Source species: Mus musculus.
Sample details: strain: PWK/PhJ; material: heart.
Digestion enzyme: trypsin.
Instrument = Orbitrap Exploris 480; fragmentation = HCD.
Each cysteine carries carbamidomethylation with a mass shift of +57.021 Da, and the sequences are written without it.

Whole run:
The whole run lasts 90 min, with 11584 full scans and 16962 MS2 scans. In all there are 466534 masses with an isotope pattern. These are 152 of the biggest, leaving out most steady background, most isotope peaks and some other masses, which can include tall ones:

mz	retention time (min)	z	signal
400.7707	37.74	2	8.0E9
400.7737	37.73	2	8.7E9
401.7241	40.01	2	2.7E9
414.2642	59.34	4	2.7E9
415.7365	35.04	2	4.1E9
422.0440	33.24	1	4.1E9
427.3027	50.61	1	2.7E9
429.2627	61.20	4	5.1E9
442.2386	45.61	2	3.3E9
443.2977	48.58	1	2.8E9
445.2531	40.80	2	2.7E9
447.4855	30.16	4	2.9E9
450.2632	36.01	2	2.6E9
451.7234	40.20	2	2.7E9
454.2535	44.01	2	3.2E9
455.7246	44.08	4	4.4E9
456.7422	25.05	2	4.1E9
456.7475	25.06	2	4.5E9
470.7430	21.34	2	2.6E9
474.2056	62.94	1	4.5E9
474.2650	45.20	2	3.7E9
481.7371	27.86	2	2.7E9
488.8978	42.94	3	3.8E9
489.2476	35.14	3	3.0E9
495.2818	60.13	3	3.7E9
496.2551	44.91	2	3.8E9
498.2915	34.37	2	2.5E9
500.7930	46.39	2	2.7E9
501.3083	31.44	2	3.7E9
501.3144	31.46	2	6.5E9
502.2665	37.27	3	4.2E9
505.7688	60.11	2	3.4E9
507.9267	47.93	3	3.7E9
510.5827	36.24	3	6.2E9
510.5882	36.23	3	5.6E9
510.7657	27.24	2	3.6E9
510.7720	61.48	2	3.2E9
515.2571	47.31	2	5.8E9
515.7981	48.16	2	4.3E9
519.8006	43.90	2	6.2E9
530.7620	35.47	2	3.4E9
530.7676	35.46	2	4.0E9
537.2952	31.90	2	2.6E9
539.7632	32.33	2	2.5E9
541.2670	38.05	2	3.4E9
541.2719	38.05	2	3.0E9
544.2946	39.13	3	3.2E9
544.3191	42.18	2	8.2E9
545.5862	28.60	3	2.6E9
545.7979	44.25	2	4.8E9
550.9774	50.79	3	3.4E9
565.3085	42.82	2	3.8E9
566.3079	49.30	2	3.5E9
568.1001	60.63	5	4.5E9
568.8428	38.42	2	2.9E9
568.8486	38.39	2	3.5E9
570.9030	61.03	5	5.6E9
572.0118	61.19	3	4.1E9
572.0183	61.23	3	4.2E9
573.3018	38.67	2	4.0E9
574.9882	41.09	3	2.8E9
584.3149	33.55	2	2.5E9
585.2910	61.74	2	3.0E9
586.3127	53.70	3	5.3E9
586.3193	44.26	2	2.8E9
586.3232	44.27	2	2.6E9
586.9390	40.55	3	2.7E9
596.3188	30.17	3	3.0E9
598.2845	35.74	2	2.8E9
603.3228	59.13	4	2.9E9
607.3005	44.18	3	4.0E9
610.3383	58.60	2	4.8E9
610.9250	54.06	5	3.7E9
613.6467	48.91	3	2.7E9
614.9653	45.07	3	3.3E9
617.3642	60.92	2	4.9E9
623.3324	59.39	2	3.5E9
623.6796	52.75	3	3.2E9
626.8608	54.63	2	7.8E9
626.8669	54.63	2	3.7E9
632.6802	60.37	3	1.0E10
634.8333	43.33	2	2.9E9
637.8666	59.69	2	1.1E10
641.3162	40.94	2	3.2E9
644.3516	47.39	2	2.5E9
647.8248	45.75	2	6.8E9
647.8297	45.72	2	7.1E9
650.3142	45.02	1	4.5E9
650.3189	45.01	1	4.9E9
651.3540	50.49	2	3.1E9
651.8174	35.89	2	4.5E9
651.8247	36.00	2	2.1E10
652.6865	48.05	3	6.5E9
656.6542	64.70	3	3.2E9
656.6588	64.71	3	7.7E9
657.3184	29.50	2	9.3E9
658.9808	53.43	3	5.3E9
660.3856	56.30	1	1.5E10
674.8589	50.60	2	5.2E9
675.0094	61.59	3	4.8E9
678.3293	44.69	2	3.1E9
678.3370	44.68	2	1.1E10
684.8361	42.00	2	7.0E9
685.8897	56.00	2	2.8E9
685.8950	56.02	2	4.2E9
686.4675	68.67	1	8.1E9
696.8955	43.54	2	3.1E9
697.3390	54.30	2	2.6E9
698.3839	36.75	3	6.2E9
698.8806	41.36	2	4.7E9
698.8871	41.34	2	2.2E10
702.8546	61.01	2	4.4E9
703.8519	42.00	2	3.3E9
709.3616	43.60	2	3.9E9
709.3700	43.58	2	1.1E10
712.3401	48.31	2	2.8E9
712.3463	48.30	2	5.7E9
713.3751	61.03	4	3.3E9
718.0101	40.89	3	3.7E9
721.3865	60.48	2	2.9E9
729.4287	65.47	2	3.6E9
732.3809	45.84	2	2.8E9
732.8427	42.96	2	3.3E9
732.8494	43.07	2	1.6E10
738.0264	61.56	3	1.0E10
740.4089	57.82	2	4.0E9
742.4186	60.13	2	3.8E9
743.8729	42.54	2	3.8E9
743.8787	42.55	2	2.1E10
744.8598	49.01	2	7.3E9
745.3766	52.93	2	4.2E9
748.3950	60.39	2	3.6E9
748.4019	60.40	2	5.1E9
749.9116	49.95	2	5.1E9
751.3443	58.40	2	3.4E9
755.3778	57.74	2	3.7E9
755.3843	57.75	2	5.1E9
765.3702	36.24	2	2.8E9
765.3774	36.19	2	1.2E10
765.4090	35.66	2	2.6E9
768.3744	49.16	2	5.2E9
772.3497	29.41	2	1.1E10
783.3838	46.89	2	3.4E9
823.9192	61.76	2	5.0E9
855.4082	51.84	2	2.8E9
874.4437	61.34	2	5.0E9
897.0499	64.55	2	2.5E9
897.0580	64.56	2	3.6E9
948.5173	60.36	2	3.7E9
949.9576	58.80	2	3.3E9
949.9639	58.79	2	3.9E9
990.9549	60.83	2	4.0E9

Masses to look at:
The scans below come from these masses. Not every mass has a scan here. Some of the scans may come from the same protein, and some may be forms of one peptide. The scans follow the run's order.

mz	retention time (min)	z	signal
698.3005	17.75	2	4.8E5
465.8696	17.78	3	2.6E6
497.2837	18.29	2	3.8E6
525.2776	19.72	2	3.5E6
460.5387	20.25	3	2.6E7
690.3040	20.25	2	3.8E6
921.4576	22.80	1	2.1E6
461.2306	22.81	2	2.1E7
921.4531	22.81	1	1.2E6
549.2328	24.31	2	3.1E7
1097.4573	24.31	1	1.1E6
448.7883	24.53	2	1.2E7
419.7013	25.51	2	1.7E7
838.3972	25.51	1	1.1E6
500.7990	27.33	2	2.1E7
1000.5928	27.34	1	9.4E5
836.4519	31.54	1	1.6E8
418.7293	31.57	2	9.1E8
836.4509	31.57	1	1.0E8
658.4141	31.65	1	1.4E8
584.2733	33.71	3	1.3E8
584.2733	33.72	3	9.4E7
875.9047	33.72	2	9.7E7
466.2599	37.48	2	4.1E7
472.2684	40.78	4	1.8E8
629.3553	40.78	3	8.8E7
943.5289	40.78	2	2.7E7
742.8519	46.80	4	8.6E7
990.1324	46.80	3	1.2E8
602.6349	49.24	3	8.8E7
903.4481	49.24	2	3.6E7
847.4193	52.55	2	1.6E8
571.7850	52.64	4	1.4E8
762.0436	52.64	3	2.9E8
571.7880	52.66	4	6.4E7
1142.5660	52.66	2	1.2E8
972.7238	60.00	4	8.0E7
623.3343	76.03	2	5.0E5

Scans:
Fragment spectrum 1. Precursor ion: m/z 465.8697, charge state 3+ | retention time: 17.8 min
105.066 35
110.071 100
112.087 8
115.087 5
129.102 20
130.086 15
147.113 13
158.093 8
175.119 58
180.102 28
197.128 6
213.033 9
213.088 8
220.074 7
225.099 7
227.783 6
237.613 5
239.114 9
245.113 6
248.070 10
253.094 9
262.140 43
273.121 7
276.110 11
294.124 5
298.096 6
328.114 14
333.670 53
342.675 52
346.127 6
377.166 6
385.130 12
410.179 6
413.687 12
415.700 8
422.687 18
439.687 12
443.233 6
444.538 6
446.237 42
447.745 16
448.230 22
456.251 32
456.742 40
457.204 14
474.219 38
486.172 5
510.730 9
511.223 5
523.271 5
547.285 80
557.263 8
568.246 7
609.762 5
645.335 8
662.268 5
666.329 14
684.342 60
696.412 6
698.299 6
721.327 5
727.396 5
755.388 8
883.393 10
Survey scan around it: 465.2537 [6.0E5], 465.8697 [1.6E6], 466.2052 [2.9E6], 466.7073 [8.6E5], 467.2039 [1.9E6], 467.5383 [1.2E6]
Peaks accounted for:
| m/z | ion |
|---|---|
| 110.071 | immonium H |
| 129.102 | y1-H2O |
| 130.086 | y1-NH3 |
| 147.113 | y1 |
| 197.128 | b2-CH4SO |
| 237.613 | y4^2 |
| 245.113 | y2-NH3 |
| 262.140 | y2 |
| 273.121 | internal-GQS |
| 328.114 | internal-PDD |
| 377.166 | y3 |
| 410.179 | internal-HGQS |
| 413.687 | y7^2 |
| 444.538 | parent-CH4SO^3 |
| 474.219 | y4 |
| 510.730 | y9^2 |
| 568.246 | y10^2 |
| 698.299 | b6 |
| 721.327 | b7-CH4SO |
| 883.393 | y8 |
Possible identities: {"LM[+15.9949]DHGQSHPDDK": "very strong, 99%"}
From: MICOS complex subunit Mic27 (Apool, Q78IK4)
Probable second peptide in the scan: SCHTGVDR, 2+, precursor 466.21. Ions: y1 175.119, b2 248.070, b3 385.130, y4 446.237, y5 547.285, y6 684.342

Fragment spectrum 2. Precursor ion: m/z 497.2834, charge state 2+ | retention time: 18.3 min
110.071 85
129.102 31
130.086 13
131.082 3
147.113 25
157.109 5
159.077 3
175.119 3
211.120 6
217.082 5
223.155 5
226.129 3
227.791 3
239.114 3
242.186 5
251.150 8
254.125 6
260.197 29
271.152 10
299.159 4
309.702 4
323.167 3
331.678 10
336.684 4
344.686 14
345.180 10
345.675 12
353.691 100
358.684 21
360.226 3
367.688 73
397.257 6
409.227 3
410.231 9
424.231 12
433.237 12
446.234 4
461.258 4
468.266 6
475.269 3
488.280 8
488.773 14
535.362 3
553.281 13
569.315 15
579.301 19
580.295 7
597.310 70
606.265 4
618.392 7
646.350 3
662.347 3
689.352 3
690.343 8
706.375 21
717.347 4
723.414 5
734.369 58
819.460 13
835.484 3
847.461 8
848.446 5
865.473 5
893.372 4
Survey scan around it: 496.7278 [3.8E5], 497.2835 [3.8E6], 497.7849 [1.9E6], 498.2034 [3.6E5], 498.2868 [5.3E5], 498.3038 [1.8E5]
Peaks accounted for:
| m/z | ion |
|---|---|
| 110.071 | immonium H |
| 129.102 | y1-H2O |
| 130.086 | y1-NH3 |
| 147.113 | y1 |
| 211.120 | internal-TH-CO |
| 223.155 | internal-HL-CO |
| 239.114 | internal-TH |
| 242.186 | y2-H2O |
| 251.150 | internal-HL |
| 254.125 | b2-NH3 |
| 260.197 | y2 |
| 271.152 | b2 |
| 299.159 | b5^2 |
| 358.684 | b6-H2O^2 |
| 367.688 | b6^2 |
| 397.257 | y3 |
| 410.231 | y7-H2O^2 |
| 424.231 | b7^2 |
| 488.280 | parent-H2O^2 |
| 488.773 | parent-NH3^2 |
| 569.315 | a5 |
| 579.301 | b5-H2O |
| 597.310 | b5 |
| 706.375 | a6 |
| 717.347 | b6-NH3 |
| 723.414 | y6 |
| 734.369 | b6 |
| 819.460 | a7 |
| 847.461 | b7 |
Possible identities: {"RNPQTHLK": "very strong, 98%"}
From: Catalase (Cat, P24270)

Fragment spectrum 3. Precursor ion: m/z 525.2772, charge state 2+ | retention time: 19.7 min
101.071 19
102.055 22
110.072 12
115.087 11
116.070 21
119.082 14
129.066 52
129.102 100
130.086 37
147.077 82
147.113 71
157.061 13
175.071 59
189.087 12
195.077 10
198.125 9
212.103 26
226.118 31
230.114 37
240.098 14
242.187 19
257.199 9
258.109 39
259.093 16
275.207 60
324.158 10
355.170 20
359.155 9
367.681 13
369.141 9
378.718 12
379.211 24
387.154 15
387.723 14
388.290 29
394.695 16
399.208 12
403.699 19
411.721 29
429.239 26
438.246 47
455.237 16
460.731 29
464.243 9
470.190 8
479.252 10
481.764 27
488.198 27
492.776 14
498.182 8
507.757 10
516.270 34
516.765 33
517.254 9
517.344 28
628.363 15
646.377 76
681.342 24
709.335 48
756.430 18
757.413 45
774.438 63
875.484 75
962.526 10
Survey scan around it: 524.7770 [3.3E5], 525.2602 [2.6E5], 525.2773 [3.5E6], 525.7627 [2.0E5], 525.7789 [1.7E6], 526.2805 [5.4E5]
Peaks accounted for:
| m/z | ion |
|---|---|
| 101.071 | immonium Q |
| 102.055 | immonium E |
| 129.102 | y1-H2O |
| 130.086 | y1-NH3 |
| 147.077 | a2 |
| 147.113 | y1 |
| 157.061 | b2-H2O |
| 175.071 | b2 |
| 189.087 | internal-ST |
| 212.103 | internal-TQ-H2O |
| 230.114 | internal-TQ |
| 242.187 | internal-IK |
| 257.199 | y2-H2O |
| 258.109 | b3-H2O |
| 259.093 | internal-EE |
| 275.207 | y2 |
| 359.155 | internal-TQE |
| 378.718 | y6-H2O^2 |
| 379.211 | y6-NH3^2 |
| 387.154 | b4-NH3 |
| 387.723 | y6^2 |
| 388.290 | y3 |
| 429.239 | y7-H2O^2 |
| 438.246 | y7^2 |
| 481.764 | y8^2 |
| 488.198 | internal-TQEE |
| 516.270 | parent-H2O^2 |
| 516.765 | parent-NH3^2 |
| 517.344 | y4 |
| 628.363 | y5-H2O |
| 646.377 | y5 |
| 756.430 | y6-H2O |
| 757.413 | y6-NH3 |
| 774.438 | y6 |
| 875.484 | y7 |
| 962.526 | y8 |
Possible identities: {"SSTQEEIKK": "very strong, 99%"}
From: Cofilin-2 (Cfl2, P45591)

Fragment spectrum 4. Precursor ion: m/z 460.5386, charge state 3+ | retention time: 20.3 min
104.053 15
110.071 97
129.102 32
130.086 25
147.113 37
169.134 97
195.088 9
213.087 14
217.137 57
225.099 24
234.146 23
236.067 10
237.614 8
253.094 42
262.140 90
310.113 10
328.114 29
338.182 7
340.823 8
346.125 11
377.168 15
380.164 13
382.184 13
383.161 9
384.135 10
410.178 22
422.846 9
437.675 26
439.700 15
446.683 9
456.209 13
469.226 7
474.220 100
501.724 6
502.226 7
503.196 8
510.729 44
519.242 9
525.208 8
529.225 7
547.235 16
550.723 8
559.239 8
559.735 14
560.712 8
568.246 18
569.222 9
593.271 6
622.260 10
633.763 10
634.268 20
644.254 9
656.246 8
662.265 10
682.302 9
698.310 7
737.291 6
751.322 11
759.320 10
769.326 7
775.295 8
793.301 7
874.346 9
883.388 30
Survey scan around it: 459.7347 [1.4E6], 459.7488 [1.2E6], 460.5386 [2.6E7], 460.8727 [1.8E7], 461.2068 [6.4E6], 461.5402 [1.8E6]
Relative to scan 1, this peptide measures about 15.99 Da lighter. Shared peaks include scan 1's y1, y2, y3, y4, y4^2, y8, y9^2 and y10^2. Moved by the same mass: scan 1's b6 to 682.302.
Peaks accounted for:
| m/z | ion |
|---|---|
| 104.053 | immonium M |
| 110.071 | immonium H |
| 129.102 | y1-H2O |
| 130.086 | y1-NH3 |
| 147.113 | y1 |
| 195.088 | internal-HG |
| 213.087 | internal-PD |
| 217.137 | a2 |
| 225.099 | internal-SH |
| 237.614 | y4^2 |
| 253.094 | internal-DH |
| 262.140 | y2 |
| 310.113 | internal-DHG |
| 328.114 | internal-PDD |
| 340.823 | y9^3 |
| 377.168 | y3 |
| 384.135 | internal-MDH |
| 410.178 | internal-HGQS |
| 422.846 | y11^3 |
| 456.209 | y4-H2O |
| 474.220 | y4 |
| 501.724 | y9-H2O^2 |
| 502.226 | b9^2 |
| 510.729 | y9^2 |
| 559.239 | y10-H2O^2 |
| 559.735 | b10^2 |
| 568.246 | y10^2 |
| 593.271 | y5-H2O |
| 633.763 | y11^2 |
| 682.302 | b6 |
| 698.310 | y6 |
| 751.322 | b7-H2O |
| 769.326 | b7 |
| 883.388 | y8 |
Possible identities: {"LMDHGQSHPDDK": "very strong, 99%"}
From: MICOS complex subunit Mic27 (Apool, Q78IK4)

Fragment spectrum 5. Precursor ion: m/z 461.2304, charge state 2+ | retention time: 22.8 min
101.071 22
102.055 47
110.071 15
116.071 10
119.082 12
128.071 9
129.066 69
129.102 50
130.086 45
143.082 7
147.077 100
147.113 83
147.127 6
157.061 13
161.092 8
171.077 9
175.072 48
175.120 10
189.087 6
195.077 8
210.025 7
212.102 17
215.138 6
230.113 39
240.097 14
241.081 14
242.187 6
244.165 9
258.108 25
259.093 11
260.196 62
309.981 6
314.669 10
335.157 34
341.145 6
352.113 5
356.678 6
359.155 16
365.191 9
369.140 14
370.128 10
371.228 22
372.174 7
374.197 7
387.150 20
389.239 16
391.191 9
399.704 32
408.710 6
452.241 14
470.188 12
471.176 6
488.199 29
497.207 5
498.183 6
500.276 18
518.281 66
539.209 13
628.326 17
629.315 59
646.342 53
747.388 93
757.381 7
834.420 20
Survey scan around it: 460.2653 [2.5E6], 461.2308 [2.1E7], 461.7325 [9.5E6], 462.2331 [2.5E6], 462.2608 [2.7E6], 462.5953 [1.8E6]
Against scan 3, the neutral mass is about 128.09 Da lighter. Recurring here: scan 3's b2 and y1. Moved by the same mass, divided by the ion's charge: scan 3's y3 to 260.196 (y2 here), y5 to 518.281 (y4 here), y6 to 646.342 (y5 here), y7 to 747.388 (y6 here), y7^2 to 374.197 (y6^2 here).
Peaks accounted for:
| m/z | ion |
|---|---|
| 101.071 | immonium Q |
| 102.055 | immonium E |
| 129.102 | y1-H2O |
| 130.086 | y1-NH3 |
| 147.077 | a2 |
| 147.113 | y1 |
| 157.061 | b2-H2O |
| 161.092 | internal-ST-CO |
| 171.077 | internal-ST-H2O |
| 175.072 | b2 |
| 189.087 | internal-ST |
| 212.102 | internal-TQ-H2O |
| 230.113 | internal-TQ |
| 241.081 | internal-EE-H2O |
| 242.187 | y2-H2O |
| 258.108 | b3-H2O |
| 259.093 | internal-EE |
| 260.196 | y2 |
| 314.669 | y5-H2O^2 |
| 341.145 | internal-TQE-H2O |
| 359.155 | internal-TQE |
| 365.191 | y6-H2O^2 |
| 371.228 | y3-H2O |
| 372.174 | internal-EEI |
| 374.197 | y6^2 |
| 387.150 | b4-NH3 |
| 389.239 | y3 |
| 408.710 | y7-H2O^2 |
| 488.199 | internal-TQEE |
| 500.276 | y4-H2O |
| 518.281 | y4 |
| 628.326 | y5-H2O |
| 629.315 | y5-NH3 |
| 646.342 | y5 |
| 747.388 | y6 |
| 834.420 | y7 |
Possible identities: {"SSTQEEIK": "very strong, 99%"}
From: Cofilin-2 (Cfl2, P45591)

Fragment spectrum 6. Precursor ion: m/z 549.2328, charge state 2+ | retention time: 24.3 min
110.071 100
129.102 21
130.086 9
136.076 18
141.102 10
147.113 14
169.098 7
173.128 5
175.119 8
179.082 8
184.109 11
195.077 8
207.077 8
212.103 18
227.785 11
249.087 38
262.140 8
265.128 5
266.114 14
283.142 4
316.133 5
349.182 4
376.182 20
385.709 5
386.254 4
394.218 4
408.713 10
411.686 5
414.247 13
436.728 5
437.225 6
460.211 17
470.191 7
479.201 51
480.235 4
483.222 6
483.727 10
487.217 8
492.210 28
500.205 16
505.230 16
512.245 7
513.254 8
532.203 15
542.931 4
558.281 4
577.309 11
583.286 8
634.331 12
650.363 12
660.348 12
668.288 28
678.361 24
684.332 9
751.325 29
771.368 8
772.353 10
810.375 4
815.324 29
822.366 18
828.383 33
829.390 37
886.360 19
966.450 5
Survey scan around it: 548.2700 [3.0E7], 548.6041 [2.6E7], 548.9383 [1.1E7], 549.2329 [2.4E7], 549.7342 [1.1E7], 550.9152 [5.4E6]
Peaks accounted for:
| m/z | ion |
|---|---|
| 129.102 | y1-H2O |
| 130.086 | y1-NH3 |
| 136.076 | immonium Y |
| 147.113 | y1 |
| 184.109 | a2 |
| 195.077 | b2-NH3 |
| 212.103 | b2 |
| 262.140 | y2 |
| 265.128 | b3-H2O |
| 266.114 | b3-NH3 |
| 283.142 | b3 |
| 316.133 | internal-PAM[+15.9949] |
| 376.182 | y3 |
| 460.211 | y8-CH4SO^2 |
| 487.217 | y4-H2O |
| 492.210 | y8^2 |
| 505.230 | y4 |
| 668.288 | y5 |
| 751.325 | y6-CH4SO |
| 815.324 | y6 |
| 822.366 | y7-CH4SO |
| 886.360 | y7 |
Possible identities: {"NPAM[+15.9949]YENDK": "very strong, 99%"}
From: Cytochrome b-c1 complex subunit 8 (Uqcrq, Q9CQ69)
Probable second peptide in the scan: RSAVYTHGSTAYSSR, 3+, precursor 548.27. Ions: y1 175.119, y3 349.182, b4 414.247, y4 512.245, b5 577.309, y5 583.286, b6 678.361, y6 684.332, y7 771.368, y8 828.383

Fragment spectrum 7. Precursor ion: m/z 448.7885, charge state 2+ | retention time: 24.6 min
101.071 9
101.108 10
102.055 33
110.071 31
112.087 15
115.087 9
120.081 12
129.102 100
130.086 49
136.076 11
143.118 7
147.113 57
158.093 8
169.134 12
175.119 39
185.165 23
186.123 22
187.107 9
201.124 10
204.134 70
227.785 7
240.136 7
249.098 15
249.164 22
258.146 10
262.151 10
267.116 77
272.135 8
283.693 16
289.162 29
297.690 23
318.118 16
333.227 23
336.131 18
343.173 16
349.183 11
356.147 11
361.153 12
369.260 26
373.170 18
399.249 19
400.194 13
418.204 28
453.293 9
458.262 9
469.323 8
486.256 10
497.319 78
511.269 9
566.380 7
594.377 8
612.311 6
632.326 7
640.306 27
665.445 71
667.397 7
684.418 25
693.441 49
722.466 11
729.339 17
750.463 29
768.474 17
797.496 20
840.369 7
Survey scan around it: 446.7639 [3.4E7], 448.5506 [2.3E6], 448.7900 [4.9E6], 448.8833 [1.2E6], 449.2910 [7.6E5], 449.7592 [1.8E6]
Peaks accounted for:
| m/z | ion |
|---|---|
| 101.071 | immonium Q |
| 101.108 | immonium K |
| 112.087 | immonium R-NH3 |
| 129.102 | y1-H2O |
| 130.086 | y1-NH3 |
| 147.113 | y1 |
| 185.165 | a2 |
| 186.123 | y2-H2O |
| 187.107 | y2-NH3 |
| 204.134 | y2 |
| 249.164 | b4^2 |
| 297.690 | b5^2 |
| 369.260 | b3 |
| 399.249 | y7^2 |
| 469.323 | a4 |
| 497.319 | b4 |
| 566.380 | a5 |
| 594.377 | b5 |
| 665.445 | a6 |
| 684.418 | y6 |
| 693.441 | b6 |
| 722.466 | a7 |
| 750.463 | b7 |
| 797.496 | y7 |
Possible identities: {"VLRQPVGK": "very strong, 99%"}
From: Amine oxidase [flavin-containing] B (Maob, Q8BW75)

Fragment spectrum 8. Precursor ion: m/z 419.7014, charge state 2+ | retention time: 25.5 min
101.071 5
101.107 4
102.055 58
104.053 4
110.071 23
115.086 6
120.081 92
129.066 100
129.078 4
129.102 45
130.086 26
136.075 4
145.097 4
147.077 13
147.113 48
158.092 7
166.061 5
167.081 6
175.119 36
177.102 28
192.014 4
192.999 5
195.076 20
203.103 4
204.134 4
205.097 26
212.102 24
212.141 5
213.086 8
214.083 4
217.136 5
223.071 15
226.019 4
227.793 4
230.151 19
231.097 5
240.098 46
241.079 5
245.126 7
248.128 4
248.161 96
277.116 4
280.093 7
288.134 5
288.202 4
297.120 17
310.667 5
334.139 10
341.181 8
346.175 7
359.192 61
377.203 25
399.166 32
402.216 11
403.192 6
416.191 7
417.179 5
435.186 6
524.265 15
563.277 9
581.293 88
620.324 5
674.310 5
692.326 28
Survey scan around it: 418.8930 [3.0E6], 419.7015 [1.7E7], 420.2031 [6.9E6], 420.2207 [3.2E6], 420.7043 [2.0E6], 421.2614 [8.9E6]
Peaks accounted for:
| m/z | ion |
|---|---|
| 101.071 | immonium Q |
| 101.107 | immonium K |
| 102.055 | a1 |
| 120.081 | immonium F |
| 129.102 | y1-H2O |
| 130.086 | y1-NH3 |
| 147.113 | y1 |
| 177.102 | internal-GF-CO |
| 203.103 | internal-ET-CO |
| 205.097 | internal-GF |
| 213.086 | internal-ET-H2O |
| 230.151 | y2-H2O |
| 231.097 | internal-ET |
| 240.098 | b2-H2O |
| 241.079 | b2-NH3 |
| 248.161 | y2 |
| 277.116 | internal-FE |
| 297.120 | b3-H2O |
| 334.139 | internal-GFE |
| 346.175 | y6-H2O^2 |
| 359.192 | y3-H2O |
| 377.203 | y3 |
| 435.186 | internal-GFET |
| 563.277 | y5-H2O |
| 581.293 | y5 |
| 692.326 | y6-NH3 |
Possible identities: {"EQGFETK": "very strong, 99%"}
From: Adenosine kinase (Adk, P55264)

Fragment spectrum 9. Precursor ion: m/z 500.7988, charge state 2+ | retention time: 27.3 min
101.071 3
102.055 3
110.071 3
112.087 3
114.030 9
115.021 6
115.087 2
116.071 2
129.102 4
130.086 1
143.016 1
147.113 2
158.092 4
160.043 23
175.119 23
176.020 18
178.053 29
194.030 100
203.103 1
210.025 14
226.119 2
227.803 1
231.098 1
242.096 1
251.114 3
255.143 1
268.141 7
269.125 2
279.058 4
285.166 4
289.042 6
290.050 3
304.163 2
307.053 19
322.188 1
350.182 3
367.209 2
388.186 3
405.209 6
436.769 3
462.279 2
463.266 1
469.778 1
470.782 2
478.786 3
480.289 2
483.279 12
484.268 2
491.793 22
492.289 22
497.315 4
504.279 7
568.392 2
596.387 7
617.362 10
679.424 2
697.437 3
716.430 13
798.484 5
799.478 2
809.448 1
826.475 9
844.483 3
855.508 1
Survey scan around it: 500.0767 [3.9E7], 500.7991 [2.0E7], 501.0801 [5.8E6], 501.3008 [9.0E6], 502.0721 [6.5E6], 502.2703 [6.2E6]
Peaks accounted for:
| m/z | ion |
|---|---|
| 101.071 | a1 |
| 102.055 | immonium E |
| 112.087 | immonium R-NH3 |
| 158.092 | y1-NH3 |
| 175.119 | y1 |
| 268.141 | b2-NH3 |
| 285.166 | b2 |
| 304.163 | y2 |
| 367.209 | b3-NH3 |
| 388.186 | y3-NH3 |
| 405.209 | y3 |
| 436.769 | y7^2 |
| 480.289 | b4-NH3 |
| 491.793 | parent-H2O^2 |
| 492.289 | parent-NH3^2 |
| 497.315 | b4 |
| 504.279 | y4 |
| 568.392 | a5 |
| 596.387 | b5 |
| 617.362 | y5 |
| 679.424 | b6-H2O |
| 697.437 | b6 |
| 716.430 | y6 |
| 798.484 | a7 |
| 809.448 | b7-NH3 |
| 826.475 | b7 |
| 855.508 | y7-NH3 |
Possible identities: {"QRVLVTER": "very strong, 99%"}
From: Haptoglobin (Hp, Q61646)

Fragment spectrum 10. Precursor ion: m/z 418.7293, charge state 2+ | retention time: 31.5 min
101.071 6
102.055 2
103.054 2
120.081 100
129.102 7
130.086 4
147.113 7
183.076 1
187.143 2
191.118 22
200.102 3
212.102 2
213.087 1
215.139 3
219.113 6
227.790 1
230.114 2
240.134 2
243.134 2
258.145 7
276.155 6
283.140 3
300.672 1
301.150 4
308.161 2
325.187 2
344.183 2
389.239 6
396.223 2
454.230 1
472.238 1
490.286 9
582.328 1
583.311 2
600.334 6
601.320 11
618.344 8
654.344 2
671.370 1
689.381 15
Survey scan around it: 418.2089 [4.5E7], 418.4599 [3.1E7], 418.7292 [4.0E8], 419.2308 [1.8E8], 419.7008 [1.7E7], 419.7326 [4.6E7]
Peaks accounted for:
| m/z | ion |
|---|---|
| 101.071 | immonium Q |
| 102.055 | immonium E |
| 120.081 | immonium F |
| 129.102 | y1-H2O |
| 130.086 | y1-NH3 |
| 147.113 | y1 |
| 187.143 | internal-TL-CO |
| 191.118 | a2 |
| 200.102 | internal-AQ |
| 212.102 | internal-QT-H2O |
| 215.139 | internal-TL |
| 219.113 | b2 |
| 230.114 | internal-QT |
| 243.134 | internal-LE |
| 258.145 | y2-H2O |
| 276.155 | y2 |
| 283.140 | internal-AQT-H2O |
| 300.672 | y5-H2O^2 |
| 301.150 | internal-AQT |
| 344.183 | internal-TLE |
| 389.239 | y3 |
| 472.238 | internal-QTLE |
| 490.286 | y4 |
| 600.334 | y5-H2O |
| 601.320 | y5-NH3 |
| 618.344 | y5 |
| 671.370 | y6-H2O |
| 689.381 | y6 |
Possible identities: {"FAQTLEK": "very strong, 99%"}
From: Isocitrate dehydrogenase [NADP], mitochondrial (Idh2, P54071)

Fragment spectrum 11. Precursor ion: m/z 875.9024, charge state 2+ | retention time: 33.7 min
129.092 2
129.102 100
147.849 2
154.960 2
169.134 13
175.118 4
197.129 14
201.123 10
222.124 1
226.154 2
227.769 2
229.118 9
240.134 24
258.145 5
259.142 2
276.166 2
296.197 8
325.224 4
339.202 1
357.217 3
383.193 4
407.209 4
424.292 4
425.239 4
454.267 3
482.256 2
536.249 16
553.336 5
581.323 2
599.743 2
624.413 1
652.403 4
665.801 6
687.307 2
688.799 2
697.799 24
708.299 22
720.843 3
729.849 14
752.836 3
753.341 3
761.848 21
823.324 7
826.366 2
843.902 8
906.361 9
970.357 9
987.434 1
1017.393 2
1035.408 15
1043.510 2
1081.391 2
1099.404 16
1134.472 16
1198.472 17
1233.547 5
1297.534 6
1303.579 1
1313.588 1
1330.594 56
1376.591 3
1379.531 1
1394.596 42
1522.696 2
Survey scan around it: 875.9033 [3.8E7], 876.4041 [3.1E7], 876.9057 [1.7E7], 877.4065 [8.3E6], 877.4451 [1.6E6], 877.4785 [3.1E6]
Peaks accounted for:
| m/z | ion |
|---|---|
| 169.134 | internal-PV-CO |
| 175.118 | y1 |
| 197.129 | internal-PV |
| 201.123 | a2 |
| 226.154 | internal-KP |
| 229.118 | b2 |
| 240.134 | internal-EK-H2O |
| 258.145 | internal-EK |
| 259.142 | y2-NH3 |
| 276.166 | y2 |
| 296.197 | internal-PVV |
| 325.224 | internal-KPV |
| 339.202 | b3-H2O |
| 357.217 | b3 |
| 407.209 | y3 |
| 424.292 | internal-KPVV |
| 425.239 | internal-PVVE |
| 454.267 | b4 |
| 536.249 | y4 |
| 553.336 | b5 |
| 599.743 | y10^2 |
| 652.403 | b6 |
| 665.801 | y12-CH4SO^2 |
| 687.307 | internal-PVVEM[+15.9949]D |
| 688.799 | y12-H2O^2 |
| 697.799 | y12^2 |
| 708.299 | y6 |
| 729.849 | y13-CH4SO^2 |
| 752.836 | y13-H2O^2 |
| 753.341 | y13-NH3^2 |
| 761.848 | y13^2 |
| 823.324 | y7 |
| 826.366 | y14^2 |
| 843.902 | parent-CH4SO^2 |
| 906.361 | y8-CH4SO |
| 970.357 | y8 |
| 1035.408 | y9-CH4SO |
| 1043.510 | b9 |
| 1081.391 | y9-H2O |
| 1099.404 | y9 |
| 1134.472 | y10-CH4SO |
| 1198.472 | y10 |
| 1233.547 | y11-CH4SO |
| 1297.534 | y11 |
| 1330.594 | y12-CH4SO |
| 1376.591 | y12-H2O |
| 1394.596 | y12 |
| 1522.696 | y13 |
Possible identities: {"VEKPVVEM[+15.9949]DGDEMTR": "very strong, 99%"}
From: Isocitrate dehydrogenase [NADP], mitochondrial (Idh2, P54071)

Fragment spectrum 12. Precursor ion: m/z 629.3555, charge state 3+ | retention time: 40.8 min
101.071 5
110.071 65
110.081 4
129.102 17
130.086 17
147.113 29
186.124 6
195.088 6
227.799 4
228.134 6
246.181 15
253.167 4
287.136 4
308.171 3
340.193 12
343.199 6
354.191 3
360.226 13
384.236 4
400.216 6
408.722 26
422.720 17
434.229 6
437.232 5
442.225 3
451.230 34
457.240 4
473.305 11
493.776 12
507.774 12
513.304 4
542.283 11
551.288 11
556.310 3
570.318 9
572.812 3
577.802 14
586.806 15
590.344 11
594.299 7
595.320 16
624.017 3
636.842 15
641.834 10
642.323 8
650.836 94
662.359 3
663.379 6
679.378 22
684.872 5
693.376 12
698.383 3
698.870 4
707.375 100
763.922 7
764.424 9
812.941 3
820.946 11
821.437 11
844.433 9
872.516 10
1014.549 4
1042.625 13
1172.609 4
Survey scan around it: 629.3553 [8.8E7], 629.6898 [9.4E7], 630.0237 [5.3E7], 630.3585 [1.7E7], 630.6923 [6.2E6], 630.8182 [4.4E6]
Peaks accounted for:
| m/z | ion |
|---|---|
| 101.071 | immonium Q |
| 110.071 | immonium H |
| 129.102 | y1-H2O |
| 130.086 | y1-NH3 |
| 147.113 | y1 |
| 195.088 | internal-HG |
| 228.134 | internal-LN |
| 246.181 | y2 |
| 253.167 | b2-NH3 |
| 287.136 | internal-SAQ |
| 308.171 | internal-HGL |
| 343.199 | y3-NH3 |
| 354.191 | b5^2 |
| 360.226 | y3 |
| 384.236 | b3 |
| 400.216 | internal-LSAQ |
| 422.720 | b6^2 |
| 442.225 | b7-H2O^2 |
| 451.230 | b7^2 |
| 473.305 | y4 |
| 507.774 | b8^2 |
| 513.304 | y10-NH3^2 |
| 542.283 | b9-H2O^2 |
| 551.288 | b9^2 |
| 570.318 | b4 |
| 577.802 | b10-H2O^2 |
| 586.806 | b10^2 |
| 590.344 | y11^2 |
| 641.834 | b11-H2O^2 |
| 642.323 | b11-NH3^2 |
| 650.836 | b11^2 |
| 679.378 | a5 |
| 698.383 | b12-H2O^2 |
| 698.870 | b12-NH3^2 |
| 707.375 | b5 |
| 763.922 | b13^2 |
| 764.424 | b13^2 isotope |
| 820.946 | b14^2 |
| 844.433 | b6 |
| 872.516 | y8 |
| 1014.549 | b8 |
| 1042.625 | y10 |
| 1172.609 | b10 |
Possible identities: {"LRNWHHGLSAQILNVK": "very strong, 99%"}
From: Isoform 5 of LIM domain-binding protein 3 (Ldb3, Q9JKS4-5)

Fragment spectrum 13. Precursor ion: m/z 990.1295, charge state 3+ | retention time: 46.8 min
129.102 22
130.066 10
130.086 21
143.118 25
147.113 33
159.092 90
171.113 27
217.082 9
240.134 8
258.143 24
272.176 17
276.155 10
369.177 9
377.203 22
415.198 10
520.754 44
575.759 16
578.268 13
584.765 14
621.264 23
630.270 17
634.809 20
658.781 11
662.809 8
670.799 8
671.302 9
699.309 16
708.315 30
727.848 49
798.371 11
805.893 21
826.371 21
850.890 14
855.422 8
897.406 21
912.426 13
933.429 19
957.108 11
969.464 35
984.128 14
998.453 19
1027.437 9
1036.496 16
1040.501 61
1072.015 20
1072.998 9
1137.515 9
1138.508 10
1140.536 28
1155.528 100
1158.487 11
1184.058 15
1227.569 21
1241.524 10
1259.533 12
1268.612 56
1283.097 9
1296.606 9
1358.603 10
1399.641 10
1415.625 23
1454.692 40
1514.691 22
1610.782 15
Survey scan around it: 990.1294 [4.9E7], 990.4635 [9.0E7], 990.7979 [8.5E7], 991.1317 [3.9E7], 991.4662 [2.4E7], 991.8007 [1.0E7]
Peaks accounted for:
| m/z | ion |
|---|---|
| 129.102 | y1-H2O |
| 130.086 | y1-NH3 |
| 143.118 | a2 |
| 147.113 | y1 |
| 159.092 | immonium W |
| 171.113 | b2 |
| 217.082 | internal-SE |
| 240.134 | b3-H2O |
| 258.143 | b3 |
| 276.155 | y2 |
| 369.177 | b4-H2O |
| 377.203 | y3 |
| 415.198 | internal-WID |
| 520.754 | y9^2 |
| 578.268 | y10^2 |
| 621.264 | b12-H2O^2 |
| 630.270 | b12^2 |
| 634.809 | y11^2 |
| 670.799 | b13-H2O^2 |
| 671.302 | b7-H2O |
| 699.309 | b14-H2O^2 |
| 708.315 | b14^2 |
| 727.848 | y12^2 |
| 798.371 | a8 |
| 805.893 | y14^2 |
| 826.371 | b8 |
| 850.890 | b16^2 |
| 855.422 | y15^2 |
| 897.406 | b9 |
| 933.429 | y25^3 |
| 957.108 | y26^3 |
| 969.464 | y8 |
| 984.128 | parent-H2O^3 |
| 998.453 | b10 |
| 1036.496 | y18^2 |
| 1040.501 | y9 |
| 1072.015 | y19^2 |
| 1137.515 | y10-H2O |
| 1138.508 | y10-NH3 |
| 1140.536 | y20^2 |
| 1155.528 | y10 |
| 1158.487 | b11 |
| 1184.058 | y21^2 |
| 1227.569 | y22^2 |
| 1241.524 | b12-H2O |
| 1259.533 | b12 |
| 1268.612 | y11 |
| 1283.097 | y23-NH3^2 |
| 1358.603 | b13 |
| 1399.641 | y25^2 |
| 1415.625 | b14 |
| 1454.692 | y12 |
| 1514.691 | b15 |
| 1610.782 | y14 |
Possible identities: {"VASEQSSHATCTVGVWIDAGSRYETEK": "very strong, 99%"}
From: Cytochrome b-c1 complex subunit 1, mitochondrial (Uqcrc1, Q9CZ13)

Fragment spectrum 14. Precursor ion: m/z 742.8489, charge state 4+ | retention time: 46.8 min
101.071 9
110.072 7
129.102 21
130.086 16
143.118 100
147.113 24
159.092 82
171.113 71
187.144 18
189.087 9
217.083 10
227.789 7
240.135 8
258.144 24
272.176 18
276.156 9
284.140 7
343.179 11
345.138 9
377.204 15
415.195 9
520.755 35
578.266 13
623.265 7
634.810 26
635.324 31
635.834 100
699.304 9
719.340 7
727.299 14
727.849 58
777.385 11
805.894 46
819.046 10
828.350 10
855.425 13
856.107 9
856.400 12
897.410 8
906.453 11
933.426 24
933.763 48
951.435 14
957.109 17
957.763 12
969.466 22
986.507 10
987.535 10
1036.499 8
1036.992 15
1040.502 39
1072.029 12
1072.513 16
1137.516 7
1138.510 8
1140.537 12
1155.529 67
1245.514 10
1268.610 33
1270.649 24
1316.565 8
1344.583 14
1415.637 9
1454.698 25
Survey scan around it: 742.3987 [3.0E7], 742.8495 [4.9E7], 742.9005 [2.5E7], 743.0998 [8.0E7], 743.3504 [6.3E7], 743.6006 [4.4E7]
Same neutral mass as scan 13, at another charge and at about the same time. The peaks in common include scan 13's y12, y12^2, y14^2, y15^2, y18^2, y20^2, y25^3 and y26^3.
Peaks accounted for:
| m/z | ion |
|---|---|
| 101.071 | immonium Q |
| 110.072 | immonium H |
| 129.102 | y1-H2O |
| 130.086 | y1-NH3 |
| 143.118 | a2 |
| 147.113 | y1 |
| 159.092 | immonium W |
| 171.113 | b2 |
| 189.087 | internal-SE-CO |
| 217.083 | internal-SE |
| 240.135 | b3-H2O |
| 258.144 | b3 |
| 276.156 | y2 |
| 343.179 | internal-GVW |
| 345.138 | internal-SEQ |
| 377.204 | y3 |
| 415.195 | internal-WID |
| 520.755 | y9^2 |
| 578.266 | y10^2 |
| 634.810 | y11^2 |
| 699.304 | b14-H2O^2 |
| 719.340 | y12-NH3^2 |
| 727.849 | y12^2 |
| 777.385 | y13^2 |
| 805.894 | y14^2 |
| 855.425 | y15^2 |
| 897.410 | b9 |
| 933.426 | y25^3 |
| 933.763 | y25^3 isotope |
| 957.109 | y26^3 |
| 969.466 | y8 |
| 1036.499 | y18^2 |
| 1036.992 | y18^2 isotope |
| 1040.502 | y9 |
| 1137.516 | y10-H2O |
| 1138.510 | y10-NH3 |
| 1140.537 | y20^2 |
| 1155.529 | y10 |
| 1268.610 | y11 |
| 1415.637 | b14 |
| 1454.698 | y12 |
Possible identities: {"VASEQSSHATCTVGVWIDAGSRYETEK": "very strong, 99%"}
From: Cytochrome b-c1 complex subunit 1, mitochondrial (Uqcrc1, Q9CZ13)

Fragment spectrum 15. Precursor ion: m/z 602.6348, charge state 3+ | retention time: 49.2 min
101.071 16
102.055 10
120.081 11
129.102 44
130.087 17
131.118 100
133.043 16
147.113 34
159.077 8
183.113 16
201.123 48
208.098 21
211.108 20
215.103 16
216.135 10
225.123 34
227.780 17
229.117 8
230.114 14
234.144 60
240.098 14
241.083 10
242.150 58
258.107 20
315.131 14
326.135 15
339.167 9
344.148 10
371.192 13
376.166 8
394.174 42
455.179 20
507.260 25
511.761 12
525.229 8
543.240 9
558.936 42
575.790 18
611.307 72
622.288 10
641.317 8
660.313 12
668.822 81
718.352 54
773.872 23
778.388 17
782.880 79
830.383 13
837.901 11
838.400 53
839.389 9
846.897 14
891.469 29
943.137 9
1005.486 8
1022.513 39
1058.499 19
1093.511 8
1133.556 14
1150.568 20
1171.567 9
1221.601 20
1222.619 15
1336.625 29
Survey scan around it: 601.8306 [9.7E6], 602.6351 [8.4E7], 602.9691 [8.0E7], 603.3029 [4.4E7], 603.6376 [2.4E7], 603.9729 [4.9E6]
Peaks accounted for:
| m/z | ion |
|---|---|
| 101.071 | immonium Q |
| 102.055 | immonium E |
| 129.102 | y1-H2O |
| 130.087 | y1-NH3 |
| 133.043 | immonium C(cam) |
| 147.113 | y1 |
| 201.123 | internal-EV-CO |
| 211.108 | internal-EV-H2O |
| 215.103 | internal-VD |
| 216.135 | y2-H2O |
| 225.123 | b2-NH3 |
| 229.117 | internal-EV |
| 230.114 | internal-QE-CO |
| 234.144 | y2 |
| 240.098 | internal-QE-H2O |
| 242.150 | b2 |
| 258.107 | internal-QE |
| 315.131 | internal-DAQ |
| 326.135 | internal-EVD-H2O |
| 344.148 | internal-EVD |
| 371.192 | b3 |
| 376.166 | y3-H2O |
| 394.174 | y3 |
| 507.260 | y4 |
| 511.761 | y8^2 |
| 575.790 | y9^2 |
| 611.307 | y10^2 |
| 622.288 | y5 |
| 641.317 | b11-H2O^2 |
| 660.313 | y11-NH3^2 |
| 668.822 | y11^2 |
| 718.352 | y12^2 |
| 773.872 | y13-H2O^2 |
| 778.388 | y6 |
| 782.880 | y13^2 |
| 830.383 | b14^2 |
| 837.901 | y14-H2O^2 |
| 838.400 | y14-NH3^2 |
| 846.897 | y14^2 |
| 891.469 | y7 |
| 1005.486 | y8-NH3 |
| 1022.513 | y8 |
| 1133.556 | y9-NH3 |
| 1150.568 | y9 |
| 1221.601 | y10 |
| 1336.625 | y11 |
Possible identities: {"IQEVDAQMLRDICSK": "very strong, 99%"}
From: Cytochrome b-c1 complex subunit 1, mitochondrial (Uqcrc1, Q9CZ13)

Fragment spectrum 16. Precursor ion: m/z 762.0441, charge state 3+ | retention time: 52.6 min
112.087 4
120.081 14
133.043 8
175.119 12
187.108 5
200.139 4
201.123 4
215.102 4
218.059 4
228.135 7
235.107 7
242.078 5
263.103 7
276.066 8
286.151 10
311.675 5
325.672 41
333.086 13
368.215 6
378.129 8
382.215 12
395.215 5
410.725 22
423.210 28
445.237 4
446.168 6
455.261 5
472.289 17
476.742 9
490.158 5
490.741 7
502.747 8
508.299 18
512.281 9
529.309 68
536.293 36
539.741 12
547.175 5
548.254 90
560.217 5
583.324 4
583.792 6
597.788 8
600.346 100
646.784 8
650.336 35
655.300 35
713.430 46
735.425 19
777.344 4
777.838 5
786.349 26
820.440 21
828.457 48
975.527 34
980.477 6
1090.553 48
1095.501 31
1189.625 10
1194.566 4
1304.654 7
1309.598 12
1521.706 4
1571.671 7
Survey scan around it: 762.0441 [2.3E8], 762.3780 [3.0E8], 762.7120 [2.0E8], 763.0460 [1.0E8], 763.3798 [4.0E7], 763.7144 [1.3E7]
Peaks accounted for:
| m/z | ion |
|---|---|
| 112.087 | immonium R-NH3 |
| 120.081 | immonium F |
| 133.043 | immonium C(cam) |
| 175.119 | y1 |
| 187.108 | internal-DV-CO |
| 201.123 | internal-SI |
| 215.102 | internal-DV |
| 218.059 | internal-GC |
| 228.135 | y4-NH3^2 |
| 235.107 | internal-DF-CO |
| 263.103 | internal-DF |
| 276.066 | internal-CD |
| 286.151 | b2 |
| 325.672 | b5^2 |
| 333.086 | internal-GCD |
| 378.129 | internal-DFD |
| 382.215 | b6^2 |
| 395.215 | a3 |
| 410.725 | b7^2 |
| 423.210 | b3 |
| 446.168 | internal-LGCD |
| 455.261 | y4-NH3 |
| 472.289 | y4 |
| 490.158 | internal-CDVD |
| 490.741 | b8^2 |
| 508.299 | a4 |
| 512.281 | y5-NH3 |
| 529.309 | y5 |
| 536.293 | b4 |
| 539.741 | b9-NH3^2 |
| 548.254 | b9^2 |
| 583.324 | y6-NH3 |
| 597.788 | b10^2 |
| 600.346 | y6 |
| 646.784 | b11-NH3^2 |
| 650.336 | b5 |
| 655.300 | b11^2 |
| 713.430 | y7 |
| 777.344 | b13-H2O^2 |
| 777.838 | b13-NH3^2 |
| 786.349 | b13^2 |
| 820.440 | b7 |
| 828.457 | y8 |
| 975.527 | y9 |
| 980.477 | b8 |
| 1090.553 | y10 |
| 1095.501 | b9 |
| 1189.625 | y11 |
| 1194.566 | b10 |
| 1304.654 | y12 |
| 1309.598 | b11 |
| 1521.706 | y14 |
Possible identities: {"REHINLGCDVDFDIAGPSIR": "very strong, 99%"}
From: Non-selective voltage-gated ion channel VDAC1 (Vdac1, Q60932)

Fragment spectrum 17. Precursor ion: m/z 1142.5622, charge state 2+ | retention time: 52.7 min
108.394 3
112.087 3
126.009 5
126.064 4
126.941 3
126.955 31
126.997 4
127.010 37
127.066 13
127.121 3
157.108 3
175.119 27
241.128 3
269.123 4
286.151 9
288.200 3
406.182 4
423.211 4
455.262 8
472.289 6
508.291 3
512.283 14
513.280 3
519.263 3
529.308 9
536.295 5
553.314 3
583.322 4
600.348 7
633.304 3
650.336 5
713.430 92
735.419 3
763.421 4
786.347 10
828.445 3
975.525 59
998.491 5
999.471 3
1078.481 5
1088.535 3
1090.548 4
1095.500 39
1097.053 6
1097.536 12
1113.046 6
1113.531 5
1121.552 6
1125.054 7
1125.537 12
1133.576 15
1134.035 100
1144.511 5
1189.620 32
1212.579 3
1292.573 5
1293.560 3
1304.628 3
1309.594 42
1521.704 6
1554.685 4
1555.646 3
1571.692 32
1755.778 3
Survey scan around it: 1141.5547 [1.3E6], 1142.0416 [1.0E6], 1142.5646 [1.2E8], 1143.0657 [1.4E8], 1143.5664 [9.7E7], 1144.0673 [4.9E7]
The same neutral mass as scan 16, in a different charge state and at about the same time. The peaks in common include scan 16's y4, y5, y6, y7, y9, y10, y11 and y14.
Peaks accounted for:
| m/z | ion |
|---|---|
| 112.087 | immonium R-NH3 |
| 157.108 | y1-H2O |
| 175.119 | y1 |
| 269.123 | b2-NH3 |
| 286.151 | b2 |
| 288.200 | y2 |
| 406.182 | b3-NH3 |
| 423.211 | b3 |
| 455.262 | y4-NH3 |
| 472.289 | y4 |
| 512.283 | y5-NH3 |
| 519.263 | b4-NH3 |
| 529.308 | y5 |
| 536.295 | b4 |
| 583.322 | y6-NH3 |
| 600.348 | y6 |
| 633.304 | b5-NH3 |
| 650.336 | b5 |
| 713.430 | y7 |
| 763.421 | b6 |
| 786.347 | b13^2 |
| 975.525 | y9 |
| 1078.481 | b9-NH3 |
| 1090.548 | y10 |
| 1095.500 | b9 |
| 1134.035 | parent-NH3^2 |
| 1189.620 | y11 |
| 1292.573 | b11-NH3 |
| 1309.594 | b11 |
| 1521.704 | y14 |
| 1571.692 | b13 |
Possible identities: {"REHINLGCDVDFDIAGPSIR": "very strong, 99%"}
From: Non-selective voltage-gated ion channel VDAC1 (Vdac1, Q60932)

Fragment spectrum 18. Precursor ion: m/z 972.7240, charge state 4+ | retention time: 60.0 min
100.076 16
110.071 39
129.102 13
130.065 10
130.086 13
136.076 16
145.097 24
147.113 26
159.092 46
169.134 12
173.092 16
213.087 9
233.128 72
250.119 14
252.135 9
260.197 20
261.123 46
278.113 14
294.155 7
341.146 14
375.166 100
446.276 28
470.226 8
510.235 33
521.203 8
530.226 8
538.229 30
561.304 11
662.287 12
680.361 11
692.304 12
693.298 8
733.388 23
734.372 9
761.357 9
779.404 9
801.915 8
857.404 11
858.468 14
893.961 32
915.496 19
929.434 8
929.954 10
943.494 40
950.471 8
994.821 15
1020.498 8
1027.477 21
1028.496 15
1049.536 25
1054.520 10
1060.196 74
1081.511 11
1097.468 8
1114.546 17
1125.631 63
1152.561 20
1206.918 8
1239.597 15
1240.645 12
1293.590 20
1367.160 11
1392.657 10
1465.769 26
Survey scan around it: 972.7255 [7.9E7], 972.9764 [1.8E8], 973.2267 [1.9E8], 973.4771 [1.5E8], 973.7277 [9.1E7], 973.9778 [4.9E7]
Peaks accounted for:
| m/z | ion |
|---|---|
| 110.071 | immonium H |
| 129.102 | y1-H2O |
| 130.086 | y1-NH3 |
| 136.076 | immonium Y |
| 145.097 | a2 |
| 147.113 | y1 |
| 159.092 | immonium W |
| 173.092 | b2 |
| 213.087 | internal-PD |
| 233.128 | internal-PY-CO |
| 250.119 | internal-YN-CO |
| 252.135 | b3-H2O |
| 260.197 | y2 |
| 261.123 | internal-PY |
| 278.113 | internal-YN |
| 341.146 | internal-PQD |
| 375.166 | internal-PYN |
| 446.276 | y3 |
| 530.226 | b5-NH3 |
| 538.229 | internal-PYNY |
| 561.304 | y4 |
| 662.287 | internal-PSHPQD |
| 692.304 | b6-H2O |
| 733.388 | y13^2 |
| 801.915 | y14^2 |
| 858.468 | y7 |
| 893.961 | y16^2 |
| 915.496 | y8 |
| 943.494 | y17^2 |
| 994.821 | y27^3 |
| 1049.536 | y19^2 |
| 1060.196 | y29^3 |
| 1114.546 | y30^3 |
| 1125.631 | y10 |
| 1152.561 | y31^3 |
| 1206.918 | y32^3 |
| 1465.769 | y13 |
Possible identities: {"ATPYNYPVPVRDDGNMPDVPSHPQDPLGPSLDWLK": "very strong, 99%"}
From: NADH dehydrogenase [ubiquinone] 1 alpha subcomplex subunit 3 (Ndufa3, Q9CQ91)

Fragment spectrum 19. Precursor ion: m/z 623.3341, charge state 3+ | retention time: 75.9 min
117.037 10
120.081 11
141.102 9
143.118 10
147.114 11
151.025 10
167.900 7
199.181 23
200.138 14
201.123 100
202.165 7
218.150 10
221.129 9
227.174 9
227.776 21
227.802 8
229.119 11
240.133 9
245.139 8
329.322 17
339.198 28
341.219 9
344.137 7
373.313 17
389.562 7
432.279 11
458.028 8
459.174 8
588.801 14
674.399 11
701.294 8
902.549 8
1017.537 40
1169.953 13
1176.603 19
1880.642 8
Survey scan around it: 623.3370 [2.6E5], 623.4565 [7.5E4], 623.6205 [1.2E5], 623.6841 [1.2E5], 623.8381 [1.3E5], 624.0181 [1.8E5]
Peaks accounted for: none
Possible identities: no reliable match

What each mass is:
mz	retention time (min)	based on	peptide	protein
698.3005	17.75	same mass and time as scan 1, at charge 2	LM[+15.9949]DHGQSHPDDK	Apool
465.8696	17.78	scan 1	LM[+15.9949]DHGQSHPDDK	Apool
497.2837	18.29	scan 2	RNPQTHLK	Cat
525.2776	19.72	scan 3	SSTQEEIKK	Cfl2
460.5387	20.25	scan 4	LMDHGQSHPDDK	Apool
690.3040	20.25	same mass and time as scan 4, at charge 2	LMDHGQSHPDDK	Apool
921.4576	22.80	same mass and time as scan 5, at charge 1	SSTQEEIK	Cfl2
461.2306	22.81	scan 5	SSTQEEIK	Cfl2
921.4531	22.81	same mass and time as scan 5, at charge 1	SSTQEEIK	Cfl2
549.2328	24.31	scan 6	NPAM[+15.9949]YENDK	Uqcrq
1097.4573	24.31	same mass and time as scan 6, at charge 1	NPAM[+15.9949]YENDK	Uqcrq
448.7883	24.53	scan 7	VLRQPVGK	Maob
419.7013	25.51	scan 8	EQGFETK	Adk
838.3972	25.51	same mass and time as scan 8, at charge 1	EQGFETK	Adk
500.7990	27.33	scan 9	QRVLVTER	Hp
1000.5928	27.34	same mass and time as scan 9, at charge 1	QRVLVTER	Hp
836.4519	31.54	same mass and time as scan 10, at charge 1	FAQTLEK	Idh2
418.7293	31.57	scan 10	FAQTLEK	Idh2
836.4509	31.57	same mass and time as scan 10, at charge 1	FAQTLEK	Idh2
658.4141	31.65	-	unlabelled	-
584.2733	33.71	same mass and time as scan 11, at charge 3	VEKPVVEM[+15.9949]DGDEMTR	Idh2
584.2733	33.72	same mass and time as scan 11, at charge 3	VEKPVVEM[+15.9949]DGDEMTR	Idh2
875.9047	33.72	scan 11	VEKPVVEM[+15.9949]DGDEMTR	Idh2
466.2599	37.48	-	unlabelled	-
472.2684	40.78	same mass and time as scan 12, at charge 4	LRNWHHGLSAQILNVK	Ldb3
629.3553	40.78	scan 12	LRNWHHGLSAQILNVK	Ldb3
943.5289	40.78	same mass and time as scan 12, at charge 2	LRNWHHGLSAQILNVK	Ldb3
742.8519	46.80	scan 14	VASEQSSHATCTVGVWIDAGSRYETEK	Uqcrc1
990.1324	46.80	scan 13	VASEQSSHATCTVGVWIDAGSRYETEK	Uqcrc1
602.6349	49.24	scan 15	IQEVDAQMLRDICSK	Uqcrc1
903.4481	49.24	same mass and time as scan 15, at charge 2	IQEVDAQMLRDICSK	Uqcrc1
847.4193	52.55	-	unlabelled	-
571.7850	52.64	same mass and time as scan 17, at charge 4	REHINLGCDVDFDIAGPSIR	Vdac1
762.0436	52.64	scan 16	REHINLGCDVDFDIAGPSIR	Vdac1
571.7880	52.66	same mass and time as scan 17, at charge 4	REHINLGCDVDFDIAGPSIR	Vdac1
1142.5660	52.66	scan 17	REHINLGCDVDFDIAGPSIR	Vdac1
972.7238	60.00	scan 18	ATPYNYPVPVRDDGNMPDVPSHPQDPLGPSLDWLK	Ndufa3
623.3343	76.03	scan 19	unlabelled	-

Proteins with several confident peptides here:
- Scans 3 and 5: 2 peptides of Cofilin-2 (Cfl2, P45591). These scans cover residues 23-31 of its 166 residues.
- Scans 10 and 11: 2 peptides of Isocitrate dehydrogenase [NADP], mitochondrial (Idh2, P54071). These scans cover residues 46-60 and 394-400 of its 452 residues.
- Scans 13, 14 and 15: 2 peptides of Cytochrome b-c1 complex subunit 1, mitochondrial (Uqcrc1, Q9CZ13). These scans cover residues 59-85 and 433-447 of its 480 residues.